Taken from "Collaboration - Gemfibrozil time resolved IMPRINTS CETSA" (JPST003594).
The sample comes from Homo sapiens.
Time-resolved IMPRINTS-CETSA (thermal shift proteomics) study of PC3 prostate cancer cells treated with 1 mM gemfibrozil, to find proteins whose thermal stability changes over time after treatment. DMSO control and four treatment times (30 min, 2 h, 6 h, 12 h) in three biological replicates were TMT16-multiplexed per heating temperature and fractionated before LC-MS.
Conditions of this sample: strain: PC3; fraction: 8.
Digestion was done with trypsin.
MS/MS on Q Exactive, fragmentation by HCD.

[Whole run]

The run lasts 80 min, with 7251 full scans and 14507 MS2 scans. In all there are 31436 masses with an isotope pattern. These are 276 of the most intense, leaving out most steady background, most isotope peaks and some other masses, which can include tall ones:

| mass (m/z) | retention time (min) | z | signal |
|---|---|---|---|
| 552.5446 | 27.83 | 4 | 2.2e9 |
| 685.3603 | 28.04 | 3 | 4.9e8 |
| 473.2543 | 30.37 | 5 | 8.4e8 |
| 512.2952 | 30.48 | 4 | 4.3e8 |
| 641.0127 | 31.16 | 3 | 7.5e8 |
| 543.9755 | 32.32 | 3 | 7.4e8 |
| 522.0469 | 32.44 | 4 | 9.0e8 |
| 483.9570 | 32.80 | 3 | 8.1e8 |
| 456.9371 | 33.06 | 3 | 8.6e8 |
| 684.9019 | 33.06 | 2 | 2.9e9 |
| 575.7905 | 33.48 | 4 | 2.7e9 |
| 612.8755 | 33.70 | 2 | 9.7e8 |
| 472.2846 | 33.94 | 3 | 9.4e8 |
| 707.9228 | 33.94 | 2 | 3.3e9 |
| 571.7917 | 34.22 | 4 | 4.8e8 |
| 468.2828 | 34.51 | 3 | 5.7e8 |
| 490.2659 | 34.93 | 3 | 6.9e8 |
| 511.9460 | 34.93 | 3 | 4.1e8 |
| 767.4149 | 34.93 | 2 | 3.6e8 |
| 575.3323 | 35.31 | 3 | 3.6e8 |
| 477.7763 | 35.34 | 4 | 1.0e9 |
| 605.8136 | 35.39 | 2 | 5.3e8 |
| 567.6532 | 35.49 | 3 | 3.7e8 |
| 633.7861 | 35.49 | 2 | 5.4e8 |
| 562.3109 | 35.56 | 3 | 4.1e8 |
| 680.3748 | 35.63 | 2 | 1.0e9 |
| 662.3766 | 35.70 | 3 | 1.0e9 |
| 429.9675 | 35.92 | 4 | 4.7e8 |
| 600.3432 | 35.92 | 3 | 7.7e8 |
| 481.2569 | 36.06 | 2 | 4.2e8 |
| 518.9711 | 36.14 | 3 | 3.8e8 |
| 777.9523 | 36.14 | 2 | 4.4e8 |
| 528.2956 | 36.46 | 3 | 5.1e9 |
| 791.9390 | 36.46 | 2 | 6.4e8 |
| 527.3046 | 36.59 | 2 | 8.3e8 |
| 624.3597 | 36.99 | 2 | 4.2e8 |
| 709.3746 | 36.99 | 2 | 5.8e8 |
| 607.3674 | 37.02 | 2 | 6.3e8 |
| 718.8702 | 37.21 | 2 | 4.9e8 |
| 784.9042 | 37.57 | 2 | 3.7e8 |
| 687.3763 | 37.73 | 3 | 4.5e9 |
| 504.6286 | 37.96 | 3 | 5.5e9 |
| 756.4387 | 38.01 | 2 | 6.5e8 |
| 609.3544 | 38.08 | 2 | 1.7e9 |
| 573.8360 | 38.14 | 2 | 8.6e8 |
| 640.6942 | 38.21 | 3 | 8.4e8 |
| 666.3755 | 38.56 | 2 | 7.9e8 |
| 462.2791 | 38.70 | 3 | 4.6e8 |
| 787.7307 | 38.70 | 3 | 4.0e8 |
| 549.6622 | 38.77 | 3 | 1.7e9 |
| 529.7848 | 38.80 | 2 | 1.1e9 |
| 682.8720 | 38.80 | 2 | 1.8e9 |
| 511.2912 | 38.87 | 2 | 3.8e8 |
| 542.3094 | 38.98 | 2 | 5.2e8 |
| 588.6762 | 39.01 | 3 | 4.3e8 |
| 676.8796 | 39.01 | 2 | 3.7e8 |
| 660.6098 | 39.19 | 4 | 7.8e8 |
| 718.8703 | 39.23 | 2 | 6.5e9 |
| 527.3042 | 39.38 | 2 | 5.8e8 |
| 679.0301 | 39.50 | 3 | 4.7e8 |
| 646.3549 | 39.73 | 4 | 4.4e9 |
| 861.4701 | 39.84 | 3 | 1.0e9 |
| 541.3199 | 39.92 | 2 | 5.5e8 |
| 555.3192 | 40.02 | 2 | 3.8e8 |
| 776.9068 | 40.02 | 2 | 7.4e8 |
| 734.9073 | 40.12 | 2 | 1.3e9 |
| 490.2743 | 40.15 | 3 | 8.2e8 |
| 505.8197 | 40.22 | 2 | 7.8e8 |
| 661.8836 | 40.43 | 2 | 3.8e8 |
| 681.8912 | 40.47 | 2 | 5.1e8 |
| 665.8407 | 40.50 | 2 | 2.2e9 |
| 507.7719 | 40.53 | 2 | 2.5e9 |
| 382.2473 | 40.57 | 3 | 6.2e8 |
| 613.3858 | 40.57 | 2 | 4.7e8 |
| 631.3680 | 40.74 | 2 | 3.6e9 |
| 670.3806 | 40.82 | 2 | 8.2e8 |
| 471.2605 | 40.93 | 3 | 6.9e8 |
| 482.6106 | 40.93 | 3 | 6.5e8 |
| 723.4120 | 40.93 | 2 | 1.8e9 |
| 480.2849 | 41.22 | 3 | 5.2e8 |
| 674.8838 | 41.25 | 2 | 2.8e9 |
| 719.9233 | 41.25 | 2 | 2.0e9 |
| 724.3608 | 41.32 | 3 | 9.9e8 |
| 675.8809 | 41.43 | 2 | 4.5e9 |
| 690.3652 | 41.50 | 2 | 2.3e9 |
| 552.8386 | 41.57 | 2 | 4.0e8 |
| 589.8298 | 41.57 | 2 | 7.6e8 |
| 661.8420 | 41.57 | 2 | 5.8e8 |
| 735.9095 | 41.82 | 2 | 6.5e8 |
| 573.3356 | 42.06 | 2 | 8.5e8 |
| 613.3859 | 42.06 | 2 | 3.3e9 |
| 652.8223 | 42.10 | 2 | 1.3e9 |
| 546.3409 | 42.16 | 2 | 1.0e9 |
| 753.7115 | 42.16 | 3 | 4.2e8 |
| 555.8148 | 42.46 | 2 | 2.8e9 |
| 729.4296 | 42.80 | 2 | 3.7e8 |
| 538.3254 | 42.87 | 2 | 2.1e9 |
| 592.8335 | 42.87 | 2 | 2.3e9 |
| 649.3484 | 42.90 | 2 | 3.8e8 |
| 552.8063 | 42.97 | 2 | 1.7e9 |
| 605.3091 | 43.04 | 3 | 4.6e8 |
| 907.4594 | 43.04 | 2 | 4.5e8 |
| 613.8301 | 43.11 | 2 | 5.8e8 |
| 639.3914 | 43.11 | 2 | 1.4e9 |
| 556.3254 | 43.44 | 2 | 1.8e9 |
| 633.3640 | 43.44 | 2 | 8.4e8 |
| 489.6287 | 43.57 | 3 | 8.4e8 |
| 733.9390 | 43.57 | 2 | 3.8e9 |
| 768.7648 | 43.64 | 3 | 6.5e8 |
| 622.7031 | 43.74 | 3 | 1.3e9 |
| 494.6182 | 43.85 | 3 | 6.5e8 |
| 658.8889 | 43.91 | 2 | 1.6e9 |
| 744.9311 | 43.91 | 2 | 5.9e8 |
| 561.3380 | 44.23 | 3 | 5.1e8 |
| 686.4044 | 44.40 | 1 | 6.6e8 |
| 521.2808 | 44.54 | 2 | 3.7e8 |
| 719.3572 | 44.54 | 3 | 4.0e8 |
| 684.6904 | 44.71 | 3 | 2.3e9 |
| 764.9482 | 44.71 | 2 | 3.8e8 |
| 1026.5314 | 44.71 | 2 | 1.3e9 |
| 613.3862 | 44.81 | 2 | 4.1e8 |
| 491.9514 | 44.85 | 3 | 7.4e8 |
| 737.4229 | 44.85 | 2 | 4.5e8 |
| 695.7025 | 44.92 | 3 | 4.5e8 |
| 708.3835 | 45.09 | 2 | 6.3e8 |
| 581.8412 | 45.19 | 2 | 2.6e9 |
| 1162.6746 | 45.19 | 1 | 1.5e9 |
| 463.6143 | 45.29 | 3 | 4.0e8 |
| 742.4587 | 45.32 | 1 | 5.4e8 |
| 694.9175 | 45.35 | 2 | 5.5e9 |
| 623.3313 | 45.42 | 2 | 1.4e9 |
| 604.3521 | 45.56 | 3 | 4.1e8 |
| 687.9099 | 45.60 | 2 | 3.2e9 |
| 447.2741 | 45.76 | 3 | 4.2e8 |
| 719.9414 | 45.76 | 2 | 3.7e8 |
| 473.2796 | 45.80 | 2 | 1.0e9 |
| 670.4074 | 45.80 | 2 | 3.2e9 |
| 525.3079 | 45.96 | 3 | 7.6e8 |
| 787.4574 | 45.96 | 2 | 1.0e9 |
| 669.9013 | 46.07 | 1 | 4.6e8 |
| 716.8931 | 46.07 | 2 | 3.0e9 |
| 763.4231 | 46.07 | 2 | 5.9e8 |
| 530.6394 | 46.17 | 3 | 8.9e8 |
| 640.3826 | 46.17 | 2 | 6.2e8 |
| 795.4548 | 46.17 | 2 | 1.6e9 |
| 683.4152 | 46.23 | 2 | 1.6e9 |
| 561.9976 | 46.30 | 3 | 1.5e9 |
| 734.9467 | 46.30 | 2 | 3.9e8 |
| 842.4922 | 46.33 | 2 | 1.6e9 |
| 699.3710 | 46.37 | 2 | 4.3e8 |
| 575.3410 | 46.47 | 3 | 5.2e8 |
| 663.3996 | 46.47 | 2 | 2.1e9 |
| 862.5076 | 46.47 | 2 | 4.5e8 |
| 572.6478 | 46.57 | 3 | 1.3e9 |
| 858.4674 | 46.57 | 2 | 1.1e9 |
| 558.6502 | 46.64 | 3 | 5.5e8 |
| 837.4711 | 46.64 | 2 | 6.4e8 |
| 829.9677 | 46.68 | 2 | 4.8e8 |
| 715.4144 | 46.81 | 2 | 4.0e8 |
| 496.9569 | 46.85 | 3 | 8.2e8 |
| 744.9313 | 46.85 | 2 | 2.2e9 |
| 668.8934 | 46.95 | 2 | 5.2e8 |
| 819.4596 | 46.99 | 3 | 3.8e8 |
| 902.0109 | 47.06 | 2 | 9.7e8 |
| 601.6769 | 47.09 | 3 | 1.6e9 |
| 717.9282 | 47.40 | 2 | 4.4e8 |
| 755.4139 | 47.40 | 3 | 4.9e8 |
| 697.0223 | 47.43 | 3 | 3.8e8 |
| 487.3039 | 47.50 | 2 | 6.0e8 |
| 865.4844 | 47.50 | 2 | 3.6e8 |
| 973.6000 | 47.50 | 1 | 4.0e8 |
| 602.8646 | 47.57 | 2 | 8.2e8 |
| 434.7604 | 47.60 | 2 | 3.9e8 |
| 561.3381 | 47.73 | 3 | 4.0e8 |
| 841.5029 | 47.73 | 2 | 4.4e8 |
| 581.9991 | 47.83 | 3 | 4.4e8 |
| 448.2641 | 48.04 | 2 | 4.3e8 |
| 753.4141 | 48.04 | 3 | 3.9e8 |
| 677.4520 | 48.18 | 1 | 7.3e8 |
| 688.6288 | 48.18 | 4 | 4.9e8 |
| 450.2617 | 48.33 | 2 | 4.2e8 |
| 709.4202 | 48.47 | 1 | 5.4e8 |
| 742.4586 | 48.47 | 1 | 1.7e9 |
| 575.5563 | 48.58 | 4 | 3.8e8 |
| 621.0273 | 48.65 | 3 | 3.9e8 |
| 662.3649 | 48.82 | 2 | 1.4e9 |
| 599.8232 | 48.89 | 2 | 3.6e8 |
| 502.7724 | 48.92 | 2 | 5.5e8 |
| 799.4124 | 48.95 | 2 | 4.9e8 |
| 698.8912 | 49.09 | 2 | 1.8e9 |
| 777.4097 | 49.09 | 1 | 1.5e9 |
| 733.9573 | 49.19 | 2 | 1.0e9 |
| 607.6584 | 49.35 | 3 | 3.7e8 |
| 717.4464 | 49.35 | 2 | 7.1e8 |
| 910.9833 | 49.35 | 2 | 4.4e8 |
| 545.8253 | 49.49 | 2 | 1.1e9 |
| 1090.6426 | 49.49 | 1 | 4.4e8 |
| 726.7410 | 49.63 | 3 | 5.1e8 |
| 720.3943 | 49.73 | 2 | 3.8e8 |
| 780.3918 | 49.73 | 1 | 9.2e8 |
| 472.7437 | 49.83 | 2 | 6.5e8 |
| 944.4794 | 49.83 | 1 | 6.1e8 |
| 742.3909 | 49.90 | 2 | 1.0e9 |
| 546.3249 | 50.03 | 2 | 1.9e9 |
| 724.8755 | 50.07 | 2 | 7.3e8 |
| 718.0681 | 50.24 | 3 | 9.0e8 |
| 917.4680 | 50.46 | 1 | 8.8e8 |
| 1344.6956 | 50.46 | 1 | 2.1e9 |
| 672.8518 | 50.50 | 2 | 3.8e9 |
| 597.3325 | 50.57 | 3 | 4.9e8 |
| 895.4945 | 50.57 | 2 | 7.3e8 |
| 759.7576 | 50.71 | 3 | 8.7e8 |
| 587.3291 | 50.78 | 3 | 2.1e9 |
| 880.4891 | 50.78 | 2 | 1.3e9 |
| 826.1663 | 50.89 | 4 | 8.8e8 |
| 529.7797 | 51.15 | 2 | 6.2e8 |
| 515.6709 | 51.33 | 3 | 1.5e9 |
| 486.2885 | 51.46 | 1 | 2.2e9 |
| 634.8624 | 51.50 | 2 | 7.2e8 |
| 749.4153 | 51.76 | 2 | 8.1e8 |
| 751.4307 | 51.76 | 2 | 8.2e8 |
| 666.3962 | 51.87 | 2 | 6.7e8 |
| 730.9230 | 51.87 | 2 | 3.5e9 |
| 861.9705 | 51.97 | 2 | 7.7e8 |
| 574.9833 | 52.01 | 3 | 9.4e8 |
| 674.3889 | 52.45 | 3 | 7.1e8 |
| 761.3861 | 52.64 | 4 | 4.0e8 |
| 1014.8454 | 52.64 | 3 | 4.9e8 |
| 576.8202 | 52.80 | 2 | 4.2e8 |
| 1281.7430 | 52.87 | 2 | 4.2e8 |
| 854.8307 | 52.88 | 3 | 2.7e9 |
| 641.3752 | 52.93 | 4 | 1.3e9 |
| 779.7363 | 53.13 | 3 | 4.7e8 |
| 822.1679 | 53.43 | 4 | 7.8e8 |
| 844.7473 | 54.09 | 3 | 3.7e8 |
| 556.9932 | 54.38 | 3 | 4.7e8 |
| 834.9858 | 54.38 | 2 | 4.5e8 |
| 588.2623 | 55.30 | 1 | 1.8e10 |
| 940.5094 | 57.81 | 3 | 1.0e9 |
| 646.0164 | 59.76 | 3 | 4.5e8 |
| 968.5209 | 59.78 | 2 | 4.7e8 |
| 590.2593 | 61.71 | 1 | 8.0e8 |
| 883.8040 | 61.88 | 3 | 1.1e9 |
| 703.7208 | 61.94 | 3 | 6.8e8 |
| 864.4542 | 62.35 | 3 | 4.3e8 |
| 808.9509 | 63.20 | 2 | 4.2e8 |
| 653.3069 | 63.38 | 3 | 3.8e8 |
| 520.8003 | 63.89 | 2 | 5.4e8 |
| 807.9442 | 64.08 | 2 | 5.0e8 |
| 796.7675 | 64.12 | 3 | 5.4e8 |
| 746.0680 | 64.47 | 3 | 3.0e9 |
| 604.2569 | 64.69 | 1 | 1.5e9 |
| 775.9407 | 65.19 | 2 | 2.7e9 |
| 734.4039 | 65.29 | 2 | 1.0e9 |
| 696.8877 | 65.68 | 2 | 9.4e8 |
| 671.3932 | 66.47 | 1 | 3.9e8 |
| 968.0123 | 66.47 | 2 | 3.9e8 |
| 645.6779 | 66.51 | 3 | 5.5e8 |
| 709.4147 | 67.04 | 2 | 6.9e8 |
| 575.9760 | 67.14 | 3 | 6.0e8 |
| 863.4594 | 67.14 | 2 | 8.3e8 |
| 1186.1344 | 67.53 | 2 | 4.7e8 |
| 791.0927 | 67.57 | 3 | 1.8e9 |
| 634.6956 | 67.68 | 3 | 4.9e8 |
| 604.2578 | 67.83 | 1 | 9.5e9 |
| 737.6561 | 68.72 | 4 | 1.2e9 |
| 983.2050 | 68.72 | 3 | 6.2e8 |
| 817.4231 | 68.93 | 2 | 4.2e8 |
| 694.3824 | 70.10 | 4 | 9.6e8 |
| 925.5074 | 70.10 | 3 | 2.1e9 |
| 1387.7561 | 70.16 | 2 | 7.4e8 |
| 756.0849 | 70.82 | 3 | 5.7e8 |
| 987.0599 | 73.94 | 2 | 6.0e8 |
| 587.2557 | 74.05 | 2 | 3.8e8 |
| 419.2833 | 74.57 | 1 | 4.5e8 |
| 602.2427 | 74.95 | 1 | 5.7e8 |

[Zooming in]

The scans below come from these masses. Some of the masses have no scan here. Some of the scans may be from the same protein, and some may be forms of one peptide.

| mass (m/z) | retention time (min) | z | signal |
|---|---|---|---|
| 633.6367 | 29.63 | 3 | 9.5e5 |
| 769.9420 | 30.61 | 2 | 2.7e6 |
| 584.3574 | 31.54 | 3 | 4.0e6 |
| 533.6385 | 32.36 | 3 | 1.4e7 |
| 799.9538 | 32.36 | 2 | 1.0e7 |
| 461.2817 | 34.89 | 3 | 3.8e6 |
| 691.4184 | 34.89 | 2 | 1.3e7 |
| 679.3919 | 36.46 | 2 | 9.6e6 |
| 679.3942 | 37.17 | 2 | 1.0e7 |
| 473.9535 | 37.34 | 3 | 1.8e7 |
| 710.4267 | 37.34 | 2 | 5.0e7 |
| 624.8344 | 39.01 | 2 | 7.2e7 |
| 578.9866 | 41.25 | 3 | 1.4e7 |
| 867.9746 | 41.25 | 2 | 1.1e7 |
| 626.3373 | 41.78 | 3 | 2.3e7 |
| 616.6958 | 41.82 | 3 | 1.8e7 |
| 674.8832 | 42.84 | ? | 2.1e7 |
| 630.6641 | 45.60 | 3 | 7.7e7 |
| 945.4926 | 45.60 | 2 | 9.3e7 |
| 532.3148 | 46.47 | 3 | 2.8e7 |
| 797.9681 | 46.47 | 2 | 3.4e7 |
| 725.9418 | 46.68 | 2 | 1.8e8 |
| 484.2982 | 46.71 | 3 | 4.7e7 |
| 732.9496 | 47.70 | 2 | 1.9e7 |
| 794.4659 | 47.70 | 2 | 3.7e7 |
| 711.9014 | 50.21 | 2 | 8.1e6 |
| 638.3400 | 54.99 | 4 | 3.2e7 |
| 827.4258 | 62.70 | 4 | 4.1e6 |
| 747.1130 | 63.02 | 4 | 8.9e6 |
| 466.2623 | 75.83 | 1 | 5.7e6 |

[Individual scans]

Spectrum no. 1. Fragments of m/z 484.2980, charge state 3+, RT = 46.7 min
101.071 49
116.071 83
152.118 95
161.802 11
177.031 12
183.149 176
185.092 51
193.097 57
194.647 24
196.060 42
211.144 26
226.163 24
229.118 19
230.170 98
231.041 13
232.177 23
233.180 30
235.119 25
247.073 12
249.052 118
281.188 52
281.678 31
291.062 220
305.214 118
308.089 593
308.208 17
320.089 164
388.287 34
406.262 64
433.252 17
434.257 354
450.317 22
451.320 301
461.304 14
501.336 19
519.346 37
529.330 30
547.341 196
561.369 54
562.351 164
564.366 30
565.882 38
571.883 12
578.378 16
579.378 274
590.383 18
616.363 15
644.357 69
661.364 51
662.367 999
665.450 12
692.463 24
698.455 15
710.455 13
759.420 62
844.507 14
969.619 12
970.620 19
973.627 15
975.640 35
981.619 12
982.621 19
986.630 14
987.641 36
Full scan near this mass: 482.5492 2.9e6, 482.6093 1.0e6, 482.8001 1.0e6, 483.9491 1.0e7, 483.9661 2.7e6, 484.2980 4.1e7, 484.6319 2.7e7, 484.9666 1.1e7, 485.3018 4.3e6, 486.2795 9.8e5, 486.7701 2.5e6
Match: (+304.21)-ELDPIQK(+304.21) (0.99)
Labelled peaks:
b3+: 662.367
b1+: 434.257
y1+: 451.320
y2+: 579.378
b2+: 547.341
PI-CO internal: 183.149
y2-NH3+: 562.351
whole tag: 305.214
b3-H2O+: 644.357
a1+: 406.262
b4+: 759.420
y2-H2O+: 561.369
imm(Q): 101.071
a2+: 519.346
y2-NH3++: 281.678
b2-H2O+: 529.330
PI internal: 211.144
y1++: 226.163
y3+: 692.463
LD internal: 229.118

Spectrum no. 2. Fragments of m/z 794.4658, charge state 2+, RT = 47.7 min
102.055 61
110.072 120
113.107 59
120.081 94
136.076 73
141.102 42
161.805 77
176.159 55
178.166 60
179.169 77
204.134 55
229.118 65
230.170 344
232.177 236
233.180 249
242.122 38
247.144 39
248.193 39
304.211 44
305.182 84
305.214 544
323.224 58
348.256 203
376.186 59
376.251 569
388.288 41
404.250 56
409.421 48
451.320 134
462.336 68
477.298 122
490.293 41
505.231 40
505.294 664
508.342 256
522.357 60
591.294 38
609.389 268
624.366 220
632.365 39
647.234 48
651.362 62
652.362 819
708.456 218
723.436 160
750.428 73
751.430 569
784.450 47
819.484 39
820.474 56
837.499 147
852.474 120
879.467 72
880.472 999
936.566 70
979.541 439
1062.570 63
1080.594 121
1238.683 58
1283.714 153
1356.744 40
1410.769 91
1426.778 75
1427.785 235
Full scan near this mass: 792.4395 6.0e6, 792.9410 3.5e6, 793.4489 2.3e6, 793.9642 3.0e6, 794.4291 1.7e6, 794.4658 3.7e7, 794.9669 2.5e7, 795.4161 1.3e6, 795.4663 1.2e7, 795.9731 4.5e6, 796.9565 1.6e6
Match: (+304.21)-AFEVLDSAK(+304.21) (0.95)
Labelled peaks:
b3+: 652.362
b4+: 751.430
b1+: 376.251
whole tag: 305.214
b6+: 979.541
y3+: 609.389
a3+: 624.366
a1+: 348.256
a4+: 723.436
y5+: 837.499
y1+: 451.320
imm(F): 120.081
y6+: 936.566
imm(E): 102.055
y2+: 522.357
FEV internal: 376.186
y5-NH3+: 820.474
y5-H2O+: 819.484

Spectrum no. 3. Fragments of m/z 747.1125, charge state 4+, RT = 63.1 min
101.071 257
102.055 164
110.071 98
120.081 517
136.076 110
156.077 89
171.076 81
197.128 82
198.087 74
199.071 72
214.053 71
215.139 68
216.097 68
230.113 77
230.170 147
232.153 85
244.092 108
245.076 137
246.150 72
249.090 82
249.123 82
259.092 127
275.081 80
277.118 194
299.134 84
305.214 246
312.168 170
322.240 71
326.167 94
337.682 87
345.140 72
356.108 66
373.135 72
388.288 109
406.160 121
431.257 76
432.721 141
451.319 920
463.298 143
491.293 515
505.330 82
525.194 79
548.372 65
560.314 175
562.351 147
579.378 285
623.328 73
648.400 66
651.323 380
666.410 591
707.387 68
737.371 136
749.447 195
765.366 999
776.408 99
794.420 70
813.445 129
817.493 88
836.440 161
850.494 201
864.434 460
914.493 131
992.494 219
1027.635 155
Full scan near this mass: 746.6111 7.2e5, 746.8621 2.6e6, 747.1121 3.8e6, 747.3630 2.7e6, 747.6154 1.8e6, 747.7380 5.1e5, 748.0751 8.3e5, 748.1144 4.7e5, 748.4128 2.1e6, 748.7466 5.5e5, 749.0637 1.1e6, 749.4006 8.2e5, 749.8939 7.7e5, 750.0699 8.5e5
Match: (+304.21)-WC(+57.02)NVQSTQDEFEELTM(+15.99)SQK(+304.21) at M+1 (0.99)
Labelled peaks:
b3+: 765.366
y1+: 451.319
y3+: 666.410
imm(F): 120.081
b1+: 491.293
b4+: 864.434
b2+: 651.323
y2+: 579.378
imm(Q): 101.071
whole tag: 305.214
b5+: 992.494
y5-CH4SO+: 850.494
y4-CH4SO+: 749.447
EF internal: 277.118
imm(E): 102.055
a4+: 836.440
y2-NH3+: 562.351
a1+: 463.298
DE internal: 245.076
a3+: 737.371
y5+: 914.493
y4+: 813.445
EE internal: 259.092
EFE internal: 406.160
QD internal: 244.092
LT-H2O internal: 197.128
EF-CO internal: 249.123
TM(+15.99) internal: 249.090
C(+57.02)N internal: 275.081
TQ internal: 230.113
QS-H2O internal: 198.087
a2+: 623.328
QDE internal: 373.135
TQD internal: 345.140
LT internal: 215.139
QS internal: 216.097
y3-H2O+: 648.400

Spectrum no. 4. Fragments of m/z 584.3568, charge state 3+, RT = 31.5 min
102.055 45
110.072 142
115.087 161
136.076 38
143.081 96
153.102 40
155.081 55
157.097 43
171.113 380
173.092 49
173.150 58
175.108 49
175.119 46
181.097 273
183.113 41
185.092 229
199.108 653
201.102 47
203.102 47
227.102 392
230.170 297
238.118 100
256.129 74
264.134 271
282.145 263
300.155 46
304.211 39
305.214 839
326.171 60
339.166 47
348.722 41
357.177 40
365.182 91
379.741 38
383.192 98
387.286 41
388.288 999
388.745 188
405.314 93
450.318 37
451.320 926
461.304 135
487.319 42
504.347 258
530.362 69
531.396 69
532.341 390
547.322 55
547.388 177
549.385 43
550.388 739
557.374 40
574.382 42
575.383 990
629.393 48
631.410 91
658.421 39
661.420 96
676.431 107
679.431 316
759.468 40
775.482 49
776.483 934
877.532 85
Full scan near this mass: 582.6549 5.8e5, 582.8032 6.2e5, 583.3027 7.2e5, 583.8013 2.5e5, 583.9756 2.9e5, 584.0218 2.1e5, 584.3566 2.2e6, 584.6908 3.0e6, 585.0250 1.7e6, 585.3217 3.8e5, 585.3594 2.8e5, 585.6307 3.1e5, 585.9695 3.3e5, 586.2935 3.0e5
Match: AAK(+304.21)PTTTPEVK(+304.21) (0.98)
Labelled peaks:
b3+: 575.383
y4+: 776.483
y1+: 451.320
whole tag: 305.214
y2+: 550.388
y3+: 679.431
PTT-H2O internal: 282.145
y4++: 388.745
a3+: 547.388
a2+: 115.087
y3-H2O+: 661.420
b2+: 143.081
K(+304.21)PT internal: 631.410
y5+: 877.532
PEV internal: 326.171
PTT internal: 300.155
imm(E): 102.055
b3-H2O+: 557.374
y4-H2O++: 379.741

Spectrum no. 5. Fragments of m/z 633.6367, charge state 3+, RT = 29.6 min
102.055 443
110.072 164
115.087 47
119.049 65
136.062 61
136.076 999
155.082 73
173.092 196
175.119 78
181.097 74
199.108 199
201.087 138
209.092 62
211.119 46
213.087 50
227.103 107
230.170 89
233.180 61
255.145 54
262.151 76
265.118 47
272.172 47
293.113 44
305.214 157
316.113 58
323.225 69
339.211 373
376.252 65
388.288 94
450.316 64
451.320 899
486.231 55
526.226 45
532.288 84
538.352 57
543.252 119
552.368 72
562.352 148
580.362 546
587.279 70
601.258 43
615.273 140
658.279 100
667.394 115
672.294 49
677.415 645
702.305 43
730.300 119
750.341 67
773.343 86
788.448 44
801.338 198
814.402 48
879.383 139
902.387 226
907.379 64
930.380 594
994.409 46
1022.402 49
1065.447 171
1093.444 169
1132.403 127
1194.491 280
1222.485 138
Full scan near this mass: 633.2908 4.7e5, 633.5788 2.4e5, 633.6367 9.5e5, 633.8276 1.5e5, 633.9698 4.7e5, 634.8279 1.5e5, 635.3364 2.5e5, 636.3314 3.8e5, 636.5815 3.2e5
Match: AEDAREEEYEPEK(+304.21) (0.99)
Labelled peaks:
imm(Y): 136.076
y1+: 451.320
y3+: 677.415
b8+: 930.380
y2+: 580.362
imm(E): 102.055
y3++: 339.211
a10+: 1194.491
a8+: 902.387
EP-CO internal: 199.108
b7+: 801.338
a2+: 173.092
a9+: 1065.447
b9+: 1093.444
whole tag: 305.214
y2-H2O+: 562.352
b2+: 201.087
b10+: 1222.485
b5+: 543.252
EP internal: 227.103
a7+: 773.343
EP-H2O internal: 209.092
b3+: 316.113
AREE internal: 486.231
b6+: 672.294
EY-CO internal: 265.118
b5-NH3+: 526.226
y4-H2O+: 788.448
EY internal: 293.113

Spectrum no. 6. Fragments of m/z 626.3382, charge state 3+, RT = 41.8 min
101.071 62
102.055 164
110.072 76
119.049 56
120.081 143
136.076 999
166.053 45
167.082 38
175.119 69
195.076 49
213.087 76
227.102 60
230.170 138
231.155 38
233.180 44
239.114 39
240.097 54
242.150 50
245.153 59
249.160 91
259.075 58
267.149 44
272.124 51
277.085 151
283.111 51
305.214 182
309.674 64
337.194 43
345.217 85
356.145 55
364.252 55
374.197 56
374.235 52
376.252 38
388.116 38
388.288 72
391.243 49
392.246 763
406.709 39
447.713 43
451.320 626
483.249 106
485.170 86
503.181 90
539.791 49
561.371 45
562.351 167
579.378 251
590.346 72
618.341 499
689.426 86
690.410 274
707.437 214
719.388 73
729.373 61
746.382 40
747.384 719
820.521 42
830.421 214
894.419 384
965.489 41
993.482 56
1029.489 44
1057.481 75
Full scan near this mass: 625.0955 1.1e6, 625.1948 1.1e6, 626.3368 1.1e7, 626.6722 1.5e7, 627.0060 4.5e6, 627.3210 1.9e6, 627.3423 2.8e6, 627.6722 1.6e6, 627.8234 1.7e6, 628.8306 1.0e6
Match: (+304.21)-SPEEM(+15.99)YIQQK(+304.21) (0.99)
Labelled peaks:
imm(Y): 136.076
b1+: 392.246
b4+: 747.384
y1+: 451.320
b3+: 618.341
b5+: 894.419
y3-NH3+: 690.410
y2+: 579.378
y3+: 707.437
b5-CH4SO+: 830.421
whole tag: 305.214
y2-NH3+: 562.351
imm(E): 102.055
EM(+15.99) internal: 277.085
PEEM(+15.99) internal: 503.181
y3-H2O+: 689.426
b6+: 1057.481
a4+: 719.388
a3+: 590.346
imm(Q): 101.071
b4-H2O+: 729.373
PE internal: 227.102
EM(+15.99)-H2O internal: 259.075
b6-CH4SO+: 993.482
PEE internal: 356.145
a1+: 364.252
IQ internal: 242.150
y2-H2O+: 561.371
a6+: 1029.489
y4+: 820.521

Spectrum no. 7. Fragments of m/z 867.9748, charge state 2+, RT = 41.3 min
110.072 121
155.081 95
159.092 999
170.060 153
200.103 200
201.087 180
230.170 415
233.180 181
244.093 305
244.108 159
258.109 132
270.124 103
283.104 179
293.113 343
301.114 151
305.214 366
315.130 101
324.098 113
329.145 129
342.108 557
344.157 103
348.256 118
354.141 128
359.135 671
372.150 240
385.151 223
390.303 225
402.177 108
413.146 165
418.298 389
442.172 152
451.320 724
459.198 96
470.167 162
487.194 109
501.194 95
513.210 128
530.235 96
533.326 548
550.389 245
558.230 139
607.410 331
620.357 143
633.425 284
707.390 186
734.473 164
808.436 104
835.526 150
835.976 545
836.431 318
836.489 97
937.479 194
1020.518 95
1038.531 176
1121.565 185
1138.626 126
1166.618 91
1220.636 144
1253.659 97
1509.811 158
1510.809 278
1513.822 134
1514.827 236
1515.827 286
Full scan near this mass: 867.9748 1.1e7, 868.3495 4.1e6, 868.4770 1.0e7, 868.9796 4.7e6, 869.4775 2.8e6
Match: (+304.21)-LDSSETTM(+15.99)VK(+304.21) (0.99)
Labelled peaks:
y1+: 451.320
b2+: 533.326
p-CH4SO++: 835.976
b1+: 418.298
whole tag: 305.214
b5+: 836.431
y3-CH4SO+: 633.425
y2+: 550.389
a1+: 390.303
b6+: 937.479
b4+: 707.390
b8-CH4SO+: 1121.565
b7+: 1038.531
y4-CH4SO+: 734.473
y5-CH4SO+: 835.526
b9-CH4SO+: 1220.636
b3+: 620.357
y8-CH4SO+: 1138.626
a5+: 808.436
y9-CH4SO+: 1253.659
b7-H2O+: 1020.518

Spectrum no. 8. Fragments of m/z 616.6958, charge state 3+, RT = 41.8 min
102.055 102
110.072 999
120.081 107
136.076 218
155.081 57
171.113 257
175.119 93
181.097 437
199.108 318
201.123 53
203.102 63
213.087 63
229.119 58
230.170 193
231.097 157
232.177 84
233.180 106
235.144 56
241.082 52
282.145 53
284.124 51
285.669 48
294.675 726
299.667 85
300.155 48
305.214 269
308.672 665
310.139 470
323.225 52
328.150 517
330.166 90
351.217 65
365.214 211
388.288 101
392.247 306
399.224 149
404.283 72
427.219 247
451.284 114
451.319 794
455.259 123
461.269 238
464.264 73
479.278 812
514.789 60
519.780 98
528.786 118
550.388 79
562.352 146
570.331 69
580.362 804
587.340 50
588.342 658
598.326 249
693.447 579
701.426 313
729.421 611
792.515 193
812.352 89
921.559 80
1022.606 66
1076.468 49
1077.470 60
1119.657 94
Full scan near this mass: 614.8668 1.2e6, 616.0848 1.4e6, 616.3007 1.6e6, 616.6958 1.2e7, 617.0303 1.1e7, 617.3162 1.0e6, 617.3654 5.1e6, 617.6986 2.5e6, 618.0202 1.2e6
Match: (+304.21)-SSHLPTEVIEK(+304.21) (0.99)
Labelled peaks:
imm(H): 110.072
b2+: 479.278
y2+: 580.362
y1+: 451.319
b3++: 308.672
a3+: 588.342
b4+: 729.421
y3+: 693.447
PTE internal: 328.150
PTE-H2O internal: 310.139
PT-H2O internal: 181.097
PT internal: 199.108
a4+: 701.426
b1+: 392.247
whole tag: 305.214
PT-CO internal: 171.113
b3-H2O+: 598.326
PTEV internal: 427.219
b2-H2O+: 461.269
b4++: 365.214
y4+: 792.515
TE internal: 231.097
y2-H2O+: 562.352
b6-H2O++: 455.259
b7++: 528.786
a2+: 451.284
imm(E): 102.055
b7-H2O++: 519.780
y7+: 1119.657
TEV internal: 330.166
b3-H2O++: 299.667
y5+: 921.559
b6++: 464.264
y6+: 1022.606
TE-CO internal: 203.102
TE-H2O internal: 213.087
EV internal: 229.119
EV-CO internal: 201.123

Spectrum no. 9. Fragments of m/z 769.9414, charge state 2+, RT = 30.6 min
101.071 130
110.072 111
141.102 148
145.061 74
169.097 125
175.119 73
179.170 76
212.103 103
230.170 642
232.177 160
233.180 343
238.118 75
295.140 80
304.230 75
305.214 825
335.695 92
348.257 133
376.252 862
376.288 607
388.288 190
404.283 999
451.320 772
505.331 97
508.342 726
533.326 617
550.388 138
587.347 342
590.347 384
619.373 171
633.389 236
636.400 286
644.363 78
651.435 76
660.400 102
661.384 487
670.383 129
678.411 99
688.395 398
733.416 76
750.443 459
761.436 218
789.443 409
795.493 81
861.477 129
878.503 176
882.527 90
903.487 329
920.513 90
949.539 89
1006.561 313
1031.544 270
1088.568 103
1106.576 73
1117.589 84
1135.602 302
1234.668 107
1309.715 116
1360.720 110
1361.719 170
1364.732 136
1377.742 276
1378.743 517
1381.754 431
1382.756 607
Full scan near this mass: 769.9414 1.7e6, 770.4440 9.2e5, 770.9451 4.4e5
Match: (+304.21)-VEGAQNQGK(+304.21) (0.99)
Labelled peaks:
b1+: 404.283
whole tag: 305.214
y1+: 451.320
y2+: 508.342
b2+: 533.326
a1+: 376.288
b4+: 661.384
y4+: 750.443
b5+: 789.443
b3+: 590.347
b6+: 903.487
y7+: 1006.561
y8+: 1135.602
y3+: 636.400
b7+: 1031.544
a4+: 633.389
p-NH3++: 761.436
y5+: 878.503
y3-NH3+: 619.373
imm(Q): 101.071
y5-NH3+: 861.477
b8+: 1088.568
a2+: 505.331
y6+: 949.539
y8-H2O+: 1117.589
y4-NH3+: 733.416

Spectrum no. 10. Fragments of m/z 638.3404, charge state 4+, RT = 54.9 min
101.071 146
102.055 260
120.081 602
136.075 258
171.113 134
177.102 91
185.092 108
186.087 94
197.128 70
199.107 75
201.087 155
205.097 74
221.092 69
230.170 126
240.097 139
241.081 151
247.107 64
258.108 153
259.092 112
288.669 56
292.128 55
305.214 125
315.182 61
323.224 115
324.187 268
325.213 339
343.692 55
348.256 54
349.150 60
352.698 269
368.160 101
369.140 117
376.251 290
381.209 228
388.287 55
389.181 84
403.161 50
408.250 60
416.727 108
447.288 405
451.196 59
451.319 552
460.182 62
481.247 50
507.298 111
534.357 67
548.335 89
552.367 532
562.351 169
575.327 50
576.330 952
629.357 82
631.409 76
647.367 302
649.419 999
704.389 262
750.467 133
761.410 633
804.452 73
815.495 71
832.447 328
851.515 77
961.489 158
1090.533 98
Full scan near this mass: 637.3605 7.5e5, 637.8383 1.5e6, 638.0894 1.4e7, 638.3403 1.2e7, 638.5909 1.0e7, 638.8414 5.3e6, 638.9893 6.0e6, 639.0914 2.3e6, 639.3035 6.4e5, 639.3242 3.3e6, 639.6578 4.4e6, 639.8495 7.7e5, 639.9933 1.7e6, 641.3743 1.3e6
Match: (+304.21)-AAEAGGAEEQYGFLTTPTK(+304.21) at M+1 (0.99)
Labelled peaks:
y3+: 649.419
b3+: 576.330
b6+: 761.410
imm(F): 120.081
y1+: 451.319
y2+: 552.367
b2+: 447.288
y3++: 325.213
b7+: 832.447
b4+: 647.367
b1+: 376.251
b5+: 704.389
imm(E): 102.055
imm(Y): 136.075
b8+: 961.489
AE internal: 201.087
EQ internal: 258.108
EE-H2O internal: 241.081
imm(Q): 101.071
EQ-H2O internal: 240.097
TP-CO internal: 171.113
y4+: 750.467
whole tag: 305.214
EE internal: 259.092
YGF internal: 368.160
b9+: 1090.533
AGG internal: 186.087
GF-CO internal: 177.102
a3+: 548.335
b4-H2O+: 629.357
y5+: 851.515
y3-H2O+: 631.409
TP internal: 199.107
GF internal: 205.097
a7+: 804.452
YG internal: 221.092
y2-H2O+: 534.357
QYG internal: 349.150
QY internal: 292.128
a1+: 348.256
YGFL internal: 481.247

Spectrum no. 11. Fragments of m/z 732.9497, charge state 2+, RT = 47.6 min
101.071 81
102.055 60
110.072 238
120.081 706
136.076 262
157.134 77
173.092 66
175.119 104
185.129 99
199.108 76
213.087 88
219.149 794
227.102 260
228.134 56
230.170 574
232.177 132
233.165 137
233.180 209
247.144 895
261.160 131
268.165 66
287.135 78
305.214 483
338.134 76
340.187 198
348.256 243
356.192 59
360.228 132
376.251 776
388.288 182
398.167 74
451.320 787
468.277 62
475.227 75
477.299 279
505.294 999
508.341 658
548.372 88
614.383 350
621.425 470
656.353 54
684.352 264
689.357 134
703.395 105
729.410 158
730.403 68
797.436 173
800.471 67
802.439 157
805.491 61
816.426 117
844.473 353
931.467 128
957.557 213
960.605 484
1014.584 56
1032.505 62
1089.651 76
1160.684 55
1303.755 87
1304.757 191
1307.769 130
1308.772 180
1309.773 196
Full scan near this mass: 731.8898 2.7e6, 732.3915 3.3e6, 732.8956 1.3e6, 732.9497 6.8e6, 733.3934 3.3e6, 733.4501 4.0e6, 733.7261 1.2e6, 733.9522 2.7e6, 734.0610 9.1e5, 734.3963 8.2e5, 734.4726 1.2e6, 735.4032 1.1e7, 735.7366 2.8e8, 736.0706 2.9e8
Match: (+304.21)-AEPEILGK(+304.21) (0.98)
Labelled peaks:
b2+: 505.294
y1+: 451.320
b1+: 376.251
y2+: 508.341
y6+: 960.605
whole tag: 305.214
y3+: 621.425
b5+: 844.473
a2+: 477.299
a1+: 348.256
b6+: 957.557
PEI internal: 340.187
y7+: 1089.651
imm(E): 102.055
b7+: 1014.584

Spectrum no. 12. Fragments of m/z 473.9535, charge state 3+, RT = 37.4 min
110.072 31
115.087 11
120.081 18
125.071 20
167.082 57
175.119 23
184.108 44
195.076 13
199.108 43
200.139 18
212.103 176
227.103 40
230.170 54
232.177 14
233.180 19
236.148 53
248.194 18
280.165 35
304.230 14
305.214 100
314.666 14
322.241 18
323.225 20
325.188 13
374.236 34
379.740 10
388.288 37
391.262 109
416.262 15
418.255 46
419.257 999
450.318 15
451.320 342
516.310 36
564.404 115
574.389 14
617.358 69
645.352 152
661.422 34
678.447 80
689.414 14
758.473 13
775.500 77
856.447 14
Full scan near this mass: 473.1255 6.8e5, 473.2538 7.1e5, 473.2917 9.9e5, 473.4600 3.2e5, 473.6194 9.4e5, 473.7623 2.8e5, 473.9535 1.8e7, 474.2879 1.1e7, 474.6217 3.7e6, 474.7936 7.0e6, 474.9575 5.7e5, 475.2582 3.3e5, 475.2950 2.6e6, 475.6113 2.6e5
Match: (+304.21)-NPEPNIK(+304.21) (0.99)
Labelled peaks:
b1+: 419.257
y1+: 451.320
PN internal: 212.103
b3+: 645.352
y2+: 564.404
a1+: 391.262
whole tag: 305.214
y3+: 678.447
y4+: 775.500
a3+: 617.358
PN-CO internal: 184.108
PE-CO internal: 199.108
PE internal: 227.103
b2+: 516.310
y3-NH3+: 661.422
b5+: 856.447
y4-NH3+: 758.473
PNI internal: 325.188
y4-NH3++: 379.740

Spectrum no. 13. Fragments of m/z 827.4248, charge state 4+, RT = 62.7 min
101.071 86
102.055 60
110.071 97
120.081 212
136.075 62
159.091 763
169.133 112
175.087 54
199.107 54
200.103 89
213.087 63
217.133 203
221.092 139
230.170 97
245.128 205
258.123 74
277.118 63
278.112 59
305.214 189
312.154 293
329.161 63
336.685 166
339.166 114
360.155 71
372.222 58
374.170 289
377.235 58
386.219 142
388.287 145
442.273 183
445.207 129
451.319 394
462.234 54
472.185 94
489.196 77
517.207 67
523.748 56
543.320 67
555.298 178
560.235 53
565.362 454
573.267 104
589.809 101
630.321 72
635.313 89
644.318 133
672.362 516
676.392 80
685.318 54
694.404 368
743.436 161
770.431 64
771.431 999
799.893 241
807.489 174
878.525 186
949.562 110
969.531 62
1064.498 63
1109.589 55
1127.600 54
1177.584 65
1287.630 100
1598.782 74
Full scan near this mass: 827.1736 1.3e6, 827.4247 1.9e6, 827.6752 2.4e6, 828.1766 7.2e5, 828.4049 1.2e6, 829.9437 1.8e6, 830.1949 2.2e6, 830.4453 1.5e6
Match: (+304.21)-HTEVPTGTC(+57.02)PVDPFEAQWAALENK(+304.21) at M+1 (0.99)
Labelled peaks:
b4+: 771.431
imm(W): 159.091
b3+: 672.362
y2+: 565.362
y1+: 451.319
y3+: 694.404
PVD internal: 312.154
PFE internal: 374.170
b12++: 799.893
imm(F): 120.081
PF internal: 245.128
PF-CO internal: 217.133
whole tag: 305.214
y5+: 878.525
b1+: 442.273
b8-H2O++: 555.298
y4+: 807.489
b3++: 336.685
a4+: 743.436
b4++: 386.219
b9++: 644.318
PFEA internal: 445.207
y6+: 949.562
PFEAQ internal: 573.267
b9+: 1287.630
imm(H): 110.071
C(+57.02)PVD internal: 472.185
AQ internal: 200.103
b9-H2O++: 635.313
imm(Q): 101.071
y3-H2O+: 676.392
DPFE internal: 489.196
WA internal: 258.123
b12+: 1598.782
DPF internal: 360.155
PTGTC(+57.02) internal: 517.207
b2+: 543.320
WAA internal: 329.161
DP internal: 213.087
FE internal: 277.118
b6+: 969.531
imm(E): 102.055
b8-H2O+: 1109.589
PVDPFE internal: 685.318
b8+: 1127.600
PT internal: 199.107

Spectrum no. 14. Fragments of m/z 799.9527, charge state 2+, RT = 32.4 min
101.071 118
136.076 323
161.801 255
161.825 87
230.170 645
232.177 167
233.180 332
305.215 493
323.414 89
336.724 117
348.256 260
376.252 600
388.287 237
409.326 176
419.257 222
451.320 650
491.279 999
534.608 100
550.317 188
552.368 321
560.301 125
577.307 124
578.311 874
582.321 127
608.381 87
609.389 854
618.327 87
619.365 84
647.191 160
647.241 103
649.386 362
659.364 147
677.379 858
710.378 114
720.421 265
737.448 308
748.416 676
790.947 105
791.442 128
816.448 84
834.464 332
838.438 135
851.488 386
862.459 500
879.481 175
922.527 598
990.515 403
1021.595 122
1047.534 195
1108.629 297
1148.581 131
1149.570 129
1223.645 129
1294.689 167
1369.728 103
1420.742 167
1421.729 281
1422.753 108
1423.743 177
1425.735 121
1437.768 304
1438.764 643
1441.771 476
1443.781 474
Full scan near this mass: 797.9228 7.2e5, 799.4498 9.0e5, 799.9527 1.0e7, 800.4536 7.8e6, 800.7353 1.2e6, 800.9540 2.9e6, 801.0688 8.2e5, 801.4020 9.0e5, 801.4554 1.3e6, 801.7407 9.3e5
Match: (+304.21)-ADSVANQGTK(+304.21) (0.99)
Labelled peaks:
b2+: 491.279
b3+: 578.311
b4+: 677.379
y3+: 609.389
b5+: 748.416
y1+: 451.320
b1+: 376.252
y6+: 922.527
b6+: 862.459
whole tag: 305.215
b7+: 990.515
y5+: 851.488
a4+: 649.386
y5-NH3+: 834.464
y2+: 552.368
y4+: 737.448
y8+: 1108.629
y4-NH3+: 720.421
a1+: 348.256
b8+: 1047.534
a3+: 550.317
b4-H2O+: 659.364
b9+: 1148.581
y9+: 1223.645
p-NH3++: 791.442
b3-H2O+: 560.301
y7+: 1021.595
imm(Q): 101.071
p-H2O++: 790.947

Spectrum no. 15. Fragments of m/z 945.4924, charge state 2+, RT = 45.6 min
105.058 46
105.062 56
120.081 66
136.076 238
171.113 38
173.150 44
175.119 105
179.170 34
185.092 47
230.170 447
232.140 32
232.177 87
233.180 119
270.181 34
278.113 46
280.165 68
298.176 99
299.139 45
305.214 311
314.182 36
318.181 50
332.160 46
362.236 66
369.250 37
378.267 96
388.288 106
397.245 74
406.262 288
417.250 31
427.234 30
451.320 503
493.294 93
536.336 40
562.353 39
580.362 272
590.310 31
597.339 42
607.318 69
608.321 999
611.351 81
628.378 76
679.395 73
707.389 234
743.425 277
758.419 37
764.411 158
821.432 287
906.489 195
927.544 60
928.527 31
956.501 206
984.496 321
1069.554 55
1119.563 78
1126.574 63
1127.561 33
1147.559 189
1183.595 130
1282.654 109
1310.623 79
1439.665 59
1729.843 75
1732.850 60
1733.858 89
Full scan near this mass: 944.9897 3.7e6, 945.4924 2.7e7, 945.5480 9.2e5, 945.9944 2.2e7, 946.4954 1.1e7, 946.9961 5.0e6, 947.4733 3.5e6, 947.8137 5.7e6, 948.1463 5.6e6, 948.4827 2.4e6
Match: (+304.21)-TSDVGGYYYEK(+304.21) (0.99)
Labelled peaks:
b3+: 608.321
y1+: 451.320
b7+: 984.496
whole tag: 305.214
b1+: 406.262
b6+: 821.432
y3+: 743.425
y2+: 580.362
imm(Y): 136.076
b4+: 707.389
a7+: 956.501
y4+: 906.489
b8+: 1147.559
b5+: 764.411
y7+: 1183.595
y8+: 1282.654
a1+: 378.267
b2+: 493.294
b9+: 1310.623
a8+: 1119.563
a4+: 679.395
y6+: 1126.574
b10+: 1439.665
y5+: 1069.554
GGY internal: 278.113
y2-H2O+: 562.353
b3-H2O+: 590.310

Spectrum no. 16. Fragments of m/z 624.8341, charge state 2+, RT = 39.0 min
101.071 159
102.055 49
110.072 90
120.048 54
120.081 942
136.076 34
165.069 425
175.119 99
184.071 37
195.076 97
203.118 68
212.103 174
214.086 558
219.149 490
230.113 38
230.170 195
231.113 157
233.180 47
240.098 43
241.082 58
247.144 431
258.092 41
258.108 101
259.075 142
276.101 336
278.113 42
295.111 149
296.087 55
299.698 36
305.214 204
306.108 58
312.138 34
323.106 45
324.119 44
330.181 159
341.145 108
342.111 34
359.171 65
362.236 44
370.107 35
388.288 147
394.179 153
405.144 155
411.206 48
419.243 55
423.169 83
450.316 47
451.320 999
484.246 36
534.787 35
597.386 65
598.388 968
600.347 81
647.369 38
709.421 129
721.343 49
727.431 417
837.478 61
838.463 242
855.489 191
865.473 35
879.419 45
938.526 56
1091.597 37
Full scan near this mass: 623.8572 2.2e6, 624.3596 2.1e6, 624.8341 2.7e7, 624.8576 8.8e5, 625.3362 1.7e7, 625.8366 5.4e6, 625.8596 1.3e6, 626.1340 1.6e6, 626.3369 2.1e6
Match: VFM(+15.99)QEFK(+304.21) (0.99)
Labelled peaks:
y1+: 451.320
y2+: 598.388
imm(F): 120.081
a2+: 219.149
b2+: 247.144
y3+: 727.431
M(+15.99)Q internal: 276.101
y4-NH3+: 838.463
whole tag: 305.214
y4+: 855.489
imm(Q): 101.071
b3-CH4SO+: 330.181
M(+15.99)QE internal: 405.144
b3+: 394.179
FM(+15.99) internal: 295.111
y3-H2O+: 709.421
QE internal: 258.108
FM(+15.99)Q internal: 423.169
y4-H2O+: 837.478
y5-CH4SO+: 938.526
y4-H2O++: 419.243
imm(E): 102.055
QE-H2O internal: 240.098
QE-CO internal: 230.113

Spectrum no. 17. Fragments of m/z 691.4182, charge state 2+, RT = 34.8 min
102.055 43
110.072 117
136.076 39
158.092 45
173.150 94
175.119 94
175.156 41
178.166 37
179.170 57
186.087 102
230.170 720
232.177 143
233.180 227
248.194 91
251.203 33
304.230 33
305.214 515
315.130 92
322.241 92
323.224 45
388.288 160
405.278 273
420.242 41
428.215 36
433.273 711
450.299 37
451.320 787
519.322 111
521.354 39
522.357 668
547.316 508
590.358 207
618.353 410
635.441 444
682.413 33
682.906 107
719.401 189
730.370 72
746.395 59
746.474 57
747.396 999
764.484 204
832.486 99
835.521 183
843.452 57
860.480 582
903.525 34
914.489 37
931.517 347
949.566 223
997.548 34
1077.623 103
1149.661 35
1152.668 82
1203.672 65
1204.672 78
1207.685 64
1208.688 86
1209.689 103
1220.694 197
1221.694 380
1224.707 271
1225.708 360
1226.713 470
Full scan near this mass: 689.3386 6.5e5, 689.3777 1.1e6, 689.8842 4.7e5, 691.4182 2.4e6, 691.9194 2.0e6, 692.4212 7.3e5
Match: (+304.21)-QNAELAK(+304.21) (0.99)
Labelled peaks:
b4+: 747.396
y1+: 451.320
b1+: 433.273
y2+: 522.357
b5+: 860.480
whole tag: 305.214
b2+: 547.316
y3+: 635.441
b3+: 618.353
b6+: 931.517
a1+: 405.278
y6+: 949.566
a3+: 590.358
y4+: 764.484
a4+: 719.401
y5+: 835.521
a2+: 519.322
p-NH3++: 682.906
NA internal: 186.087
a5+: 832.486
NAE internal: 315.130
b4-NH3+: 730.370
y4-H2O+: 746.474
b5-NH3+: 843.452
NA-CO internal: 158.092
imm(E): 102.055
b6-NH3+: 914.489
NAEL internal: 428.215
a6+: 903.525
p-H2O++: 682.413

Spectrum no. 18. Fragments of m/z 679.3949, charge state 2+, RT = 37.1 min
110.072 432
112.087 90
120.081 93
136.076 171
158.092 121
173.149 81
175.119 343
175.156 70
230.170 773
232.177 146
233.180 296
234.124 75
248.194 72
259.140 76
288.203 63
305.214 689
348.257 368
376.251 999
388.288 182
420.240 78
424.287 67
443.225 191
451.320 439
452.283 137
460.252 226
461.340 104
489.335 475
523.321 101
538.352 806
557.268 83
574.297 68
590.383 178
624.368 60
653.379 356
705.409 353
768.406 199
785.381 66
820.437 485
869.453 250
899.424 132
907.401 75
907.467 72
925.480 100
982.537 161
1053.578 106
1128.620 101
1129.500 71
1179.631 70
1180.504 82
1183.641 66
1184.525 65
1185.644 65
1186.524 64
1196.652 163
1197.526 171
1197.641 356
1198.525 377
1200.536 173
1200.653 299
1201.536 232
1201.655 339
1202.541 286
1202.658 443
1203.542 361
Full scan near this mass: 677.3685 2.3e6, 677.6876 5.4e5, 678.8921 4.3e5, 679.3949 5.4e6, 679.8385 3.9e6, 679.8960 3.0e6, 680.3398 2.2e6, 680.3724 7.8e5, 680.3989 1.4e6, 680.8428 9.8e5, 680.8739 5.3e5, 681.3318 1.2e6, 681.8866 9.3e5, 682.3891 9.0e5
Match: (+304.21)-AITDDSK(+304.21) (0.65) / (+304.21)-IATDDSK(+304.21) (0.10)
Two adjacent residues could be the other way round.
Labelled peaks for the leading candidate:
b1+: 376.251
y2+: 538.352
whole tag: 305.214
b5+: 820.437
b2+: 489.335
y1+: 451.320
a1+: 348.257
y3+: 653.379
b4+: 705.409
y5+: 869.453
y4+: 768.406
b3+: 590.383
y6+: 982.537
a2+: 461.340
b6+: 907.467

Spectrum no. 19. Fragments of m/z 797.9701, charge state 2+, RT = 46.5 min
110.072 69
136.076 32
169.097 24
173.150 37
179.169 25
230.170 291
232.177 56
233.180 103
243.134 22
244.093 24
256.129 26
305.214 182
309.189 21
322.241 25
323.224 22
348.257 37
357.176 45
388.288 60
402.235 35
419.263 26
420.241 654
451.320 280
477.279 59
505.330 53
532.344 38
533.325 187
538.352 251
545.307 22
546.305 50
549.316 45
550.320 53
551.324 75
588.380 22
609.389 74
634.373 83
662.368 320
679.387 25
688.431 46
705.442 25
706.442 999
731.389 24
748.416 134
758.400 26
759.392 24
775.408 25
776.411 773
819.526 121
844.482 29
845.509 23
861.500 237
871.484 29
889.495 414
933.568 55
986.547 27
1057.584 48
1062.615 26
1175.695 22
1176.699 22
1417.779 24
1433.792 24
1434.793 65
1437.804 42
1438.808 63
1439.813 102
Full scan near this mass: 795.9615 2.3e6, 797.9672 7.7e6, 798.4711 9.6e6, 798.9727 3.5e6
Match: (+304.21)-DLENLPASK(+304.21) (0.99)
Labelled peaks:
y4+: 706.442
b4+: 776.411
b1+: 420.241
b5+: 889.495
b3+: 662.368
y1+: 451.320
y2+: 538.352
a5+: 861.500
b2+: 533.325
whole tag: 305.214
a4+: 748.416
y5+: 819.526
a3+: 634.373
y3+: 609.389
y6+: 933.568
a2+: 505.330
b7+: 1057.584
y4-H2O+: 688.431
LEN internal: 357.176
b5-H2O+: 871.484
b6+: 986.547
y7+: 1062.615
PAS internal: 256.129
b4-H2O+: 758.400
EN internal: 244.093
b4-NH3+: 759.392
PA internal: 169.097
LE internal: 243.134
y8+ isotope: 1176.699
y8+: 1175.695

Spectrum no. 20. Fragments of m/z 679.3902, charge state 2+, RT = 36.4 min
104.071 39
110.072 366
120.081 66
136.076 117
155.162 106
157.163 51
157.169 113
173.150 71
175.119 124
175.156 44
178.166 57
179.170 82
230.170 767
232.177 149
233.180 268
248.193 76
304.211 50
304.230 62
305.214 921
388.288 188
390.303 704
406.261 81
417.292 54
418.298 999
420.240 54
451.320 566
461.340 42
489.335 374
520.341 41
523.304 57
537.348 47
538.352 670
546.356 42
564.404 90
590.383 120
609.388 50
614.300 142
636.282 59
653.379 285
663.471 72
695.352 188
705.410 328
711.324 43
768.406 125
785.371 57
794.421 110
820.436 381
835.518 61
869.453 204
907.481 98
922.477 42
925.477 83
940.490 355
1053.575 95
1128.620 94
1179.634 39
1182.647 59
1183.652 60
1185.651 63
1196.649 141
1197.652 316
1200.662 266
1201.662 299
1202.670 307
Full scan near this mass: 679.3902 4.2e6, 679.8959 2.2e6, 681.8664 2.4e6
Match: (+304.21)-IATDDSK(+304.21) (0.90)
Labelled peaks:
b1+: 418.298
whole tag: 305.214
a1+: 390.303
y2+: 538.352
y1+: 451.320
b5+: 820.436
b2+: 489.335
y6+: 940.490
b4+: 705.410
y3+: 653.379
y5+: 869.453
y4+: 768.406
b3+: 590.383
a2+: 461.340
y6-H2O+: 922.477
y2-H2O+: 520.341

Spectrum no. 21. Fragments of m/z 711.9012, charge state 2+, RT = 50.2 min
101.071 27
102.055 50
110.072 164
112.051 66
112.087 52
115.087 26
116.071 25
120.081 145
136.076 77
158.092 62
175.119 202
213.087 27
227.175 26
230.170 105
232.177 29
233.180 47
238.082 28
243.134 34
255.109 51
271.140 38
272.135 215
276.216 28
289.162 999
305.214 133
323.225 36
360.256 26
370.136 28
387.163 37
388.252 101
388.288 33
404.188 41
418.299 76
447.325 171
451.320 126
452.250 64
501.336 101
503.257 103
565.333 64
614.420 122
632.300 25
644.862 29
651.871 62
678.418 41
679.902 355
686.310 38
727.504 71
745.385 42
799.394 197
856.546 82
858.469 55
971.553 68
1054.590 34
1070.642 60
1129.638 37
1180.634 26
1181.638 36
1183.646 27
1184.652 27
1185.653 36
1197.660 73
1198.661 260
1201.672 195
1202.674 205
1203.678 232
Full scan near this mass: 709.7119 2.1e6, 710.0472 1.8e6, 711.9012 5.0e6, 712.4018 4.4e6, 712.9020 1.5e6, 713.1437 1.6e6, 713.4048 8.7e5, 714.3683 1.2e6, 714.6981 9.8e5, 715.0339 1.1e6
Match: (+304.21)-M(+15.99)ILLEVN(+0.98)NR (0.99)
Labelled peaks:
y2+: 289.162
p-CH4SO++: 679.902
y2-NH3+: 272.135
y1+: 175.119
whole tag: 305.214
b3-CH4SO+: 614.420
y4+: 503.257
b2-CH4SO+: 501.336
b5-CH4SO+: 856.546
b4-CH4SO+: 727.504
y8+: 971.553
b1+: 452.250
b2+: 565.333
y1-NH3+: 158.092
b7-CH4SO+: 1070.642
y7+: 858.469
imm(R-NH3): 112.087
imm(E): 102.055
y6+: 745.385
b3+: 678.418
y3+: 404.188
y3-NH3+: 387.163
y5+: 632.300

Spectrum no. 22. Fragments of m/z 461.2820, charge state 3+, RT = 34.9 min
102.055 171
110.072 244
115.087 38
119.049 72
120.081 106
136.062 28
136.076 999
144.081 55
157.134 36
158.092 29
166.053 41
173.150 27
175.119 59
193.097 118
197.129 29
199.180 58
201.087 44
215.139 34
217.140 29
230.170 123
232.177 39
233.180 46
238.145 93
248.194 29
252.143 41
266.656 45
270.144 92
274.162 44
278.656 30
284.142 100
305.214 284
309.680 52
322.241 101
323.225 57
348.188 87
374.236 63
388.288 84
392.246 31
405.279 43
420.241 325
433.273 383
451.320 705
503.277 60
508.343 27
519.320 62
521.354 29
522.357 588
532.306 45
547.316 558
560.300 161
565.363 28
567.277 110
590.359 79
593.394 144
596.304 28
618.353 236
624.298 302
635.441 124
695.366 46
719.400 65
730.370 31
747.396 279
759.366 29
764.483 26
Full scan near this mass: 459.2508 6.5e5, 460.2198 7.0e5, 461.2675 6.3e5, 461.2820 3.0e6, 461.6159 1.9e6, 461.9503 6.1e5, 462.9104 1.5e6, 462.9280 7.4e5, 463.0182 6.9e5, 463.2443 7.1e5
Same neutral mass as scan 17, in a different charge state and at about the same time. The peaks in common include that scan's b1+, b2+, b3+, b4+, y1+, y2+, y3+ and y4+.
Match: (+304.21)-QNAELAK(+304.21) (0.99)
Labelled peaks:
y1+: 451.320
y2+: 522.357
b2+: 547.316
b1+: 433.273
whole tag: 305.214
b4+: 747.396
b3+: 618.353
imm(E): 102.055
y3+: 635.441
a3+: 590.359
a4+: 719.400
y4-NH3++: 374.236
a2+: 519.320
a1+: 405.279
b4-NH3+: 730.370
y4+: 764.483

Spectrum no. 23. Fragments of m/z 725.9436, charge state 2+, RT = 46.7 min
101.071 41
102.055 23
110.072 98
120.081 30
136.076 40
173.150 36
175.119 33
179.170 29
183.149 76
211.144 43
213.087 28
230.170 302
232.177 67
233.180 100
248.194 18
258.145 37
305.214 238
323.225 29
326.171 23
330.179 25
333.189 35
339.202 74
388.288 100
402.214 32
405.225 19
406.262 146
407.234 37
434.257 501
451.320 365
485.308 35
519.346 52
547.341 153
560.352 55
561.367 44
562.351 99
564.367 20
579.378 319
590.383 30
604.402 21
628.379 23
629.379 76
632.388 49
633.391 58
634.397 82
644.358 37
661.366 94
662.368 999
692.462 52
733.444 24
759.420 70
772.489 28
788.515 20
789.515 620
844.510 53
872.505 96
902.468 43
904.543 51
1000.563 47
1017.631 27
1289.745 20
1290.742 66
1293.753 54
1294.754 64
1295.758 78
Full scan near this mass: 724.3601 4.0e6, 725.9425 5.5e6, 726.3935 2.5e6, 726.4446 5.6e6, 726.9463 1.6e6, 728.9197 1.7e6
The same neutral mass as scan 1, in a different charge state and at about the same time. The peaks in common include scan 1's b1+, b2+, b3+, b4+, y1+, y2+ and y3+.
Match: (+304.21)-ELDPIQK(+304.21) (0.99)
Labelled peaks:
b3+: 662.368
y4+: 789.515
b1+: 434.257
y1+: 451.320
y2+: 579.378
whole tag: 305.214
b2+: 547.341
a1+: 406.262
y2-NH3+: 562.351
b5+: 872.505
PI-CO internal: 183.149
PIQ internal: 339.202
b4+: 759.420
a5+: 844.510
a2+: 519.346
y3+: 692.462
y5+: 904.543
b6+: 1000.563
y2-H2O+: 561.367
PI internal: 211.144
imm(Q): 101.071
b3-H2O+: 644.358
DP internal: 213.087
y4-NH3+: 772.489
y6+: 1017.631
LDP internal: 326.171
imm(E): 102.055

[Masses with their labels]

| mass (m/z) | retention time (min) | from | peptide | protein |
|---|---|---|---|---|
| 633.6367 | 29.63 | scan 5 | AEDAREEEYEPEK(+304.21) | MAP1B |
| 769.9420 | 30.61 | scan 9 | (+304.21)-VEGAQNQGK(+304.21) | RRBP1 |
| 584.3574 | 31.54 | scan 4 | AAK(+304.21)PTTTPEVK(+304.21) | MAP1B |
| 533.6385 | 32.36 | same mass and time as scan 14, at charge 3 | (+304.21)-ADSVANQGTK(+304.21) | RRBP1 |
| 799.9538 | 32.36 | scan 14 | (+304.21)-ADSVANQGTK(+304.21) | RRBP1 |
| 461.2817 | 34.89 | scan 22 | (+304.21)-QNAELAK(+304.21) | RRBP1 |
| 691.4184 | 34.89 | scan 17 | (+304.21)-QNAELAK(+304.21) | RRBP1 |
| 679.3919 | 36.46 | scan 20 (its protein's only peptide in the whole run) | (+304.21)-IATDDSK(+304.21) | ODC1 (rests on one peptide) |
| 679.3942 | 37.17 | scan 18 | (+304.21)-AITDDSK(+304.21) (uncertain) | - |
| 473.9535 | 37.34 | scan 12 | (+304.21)-NPEPNIK(+304.21) | MAP1B |
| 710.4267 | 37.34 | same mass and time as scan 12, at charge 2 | (+304.21)-NPEPNIK(+304.21) | MAP1B |
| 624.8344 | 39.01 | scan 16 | VFM(+15.99)QEFK(+304.21) | ARPC2 |
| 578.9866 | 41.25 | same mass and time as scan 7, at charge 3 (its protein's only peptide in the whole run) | (+304.21)-LDSSETTM(+15.99)VK(+304.21) | SAE1 (rests on one peptide) |
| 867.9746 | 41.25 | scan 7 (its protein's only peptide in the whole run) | (+304.21)-LDSSETTM(+15.99)VK(+304.21) | SAE1 (rests on one peptide) |
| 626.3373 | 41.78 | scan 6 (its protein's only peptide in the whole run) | (+304.21)-SPEEM(+15.99)YIQQK(+304.21) | CTNNBIP1 (rests on one peptide) |
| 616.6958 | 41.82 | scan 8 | (+304.21)-SSHLPTEVIEK(+304.21) | MAP1B |
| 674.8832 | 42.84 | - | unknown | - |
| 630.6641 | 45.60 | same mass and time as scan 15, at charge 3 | (+304.21)-TSDVGGYYYEK(+304.21) | MAP1B |
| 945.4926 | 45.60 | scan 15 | (+304.21)-TSDVGGYYYEK(+304.21) | MAP1B |
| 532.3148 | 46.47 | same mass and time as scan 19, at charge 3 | (+304.21)-DLENLPASK(+304.21) | ARPC2 |
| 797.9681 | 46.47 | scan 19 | (+304.21)-DLENLPASK(+304.21) | ARPC2 |
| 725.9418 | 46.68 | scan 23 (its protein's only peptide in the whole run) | (+304.21)-ELDPIQK(+304.21) | ATP5PF (rests on one peptide) |
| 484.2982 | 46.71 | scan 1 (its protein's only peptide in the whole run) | (+304.21)-ELDPIQK(+304.21) | ATP5PF (rests on one peptide) |
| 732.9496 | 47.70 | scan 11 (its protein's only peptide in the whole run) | (+304.21)-AEPEILGK(+304.21) | GPRIN1 (rests on one peptide) |
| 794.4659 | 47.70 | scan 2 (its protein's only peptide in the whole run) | (+304.21)-AFEVLDSAK(+304.21) | EFCAB2 (rests on one peptide) |
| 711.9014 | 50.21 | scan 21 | (+304.21)-M(+15.99)ILLEVN(+0.98)NR | ARPC2 |
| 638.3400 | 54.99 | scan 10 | (+304.21)-AAEAGGAEEQYGFLTTPTK(+304.21) at M+1 | MAP1B |
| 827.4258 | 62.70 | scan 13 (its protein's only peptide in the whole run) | (+304.21)-HTEVPTGTC(+57.02)PVDPFEAQWAALENK(+304.21) at M+1 | NUMB (rests on one peptide) |
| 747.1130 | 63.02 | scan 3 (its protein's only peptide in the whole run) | (+304.21)-WC(+57.02)NVQSTQDEFEELTM(+15.99)SQK(+304.21) at M+1 | DCK (rests on one peptide) |
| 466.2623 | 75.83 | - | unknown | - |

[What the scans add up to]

- Scans 4, 5, 8, 10, 12 and 15: 6 peptides of Microtubule-associated protein 1B (MAP1B, P46821). These scans cover residues 367-373, 1026-1038, 1052-1070, 1345-1355, 1898-1908 and 2299-2309 of its 2468 residues.
- Scans 9, 14, 17 and 22: 3 peptides of Ribosome-binding protein 1 (RRBP1, Q9P2E9). These scans cover residues 302-310, 550-559 and 820-826 of its 1410 residues.
- Scans 16, 19 and 21: 3 peptides of Actin-related protein 2/3 complex subunit 2 (ARPC2, O15144). These scans cover residues 1-9, 98-106 and 180-186 of its 300 residues.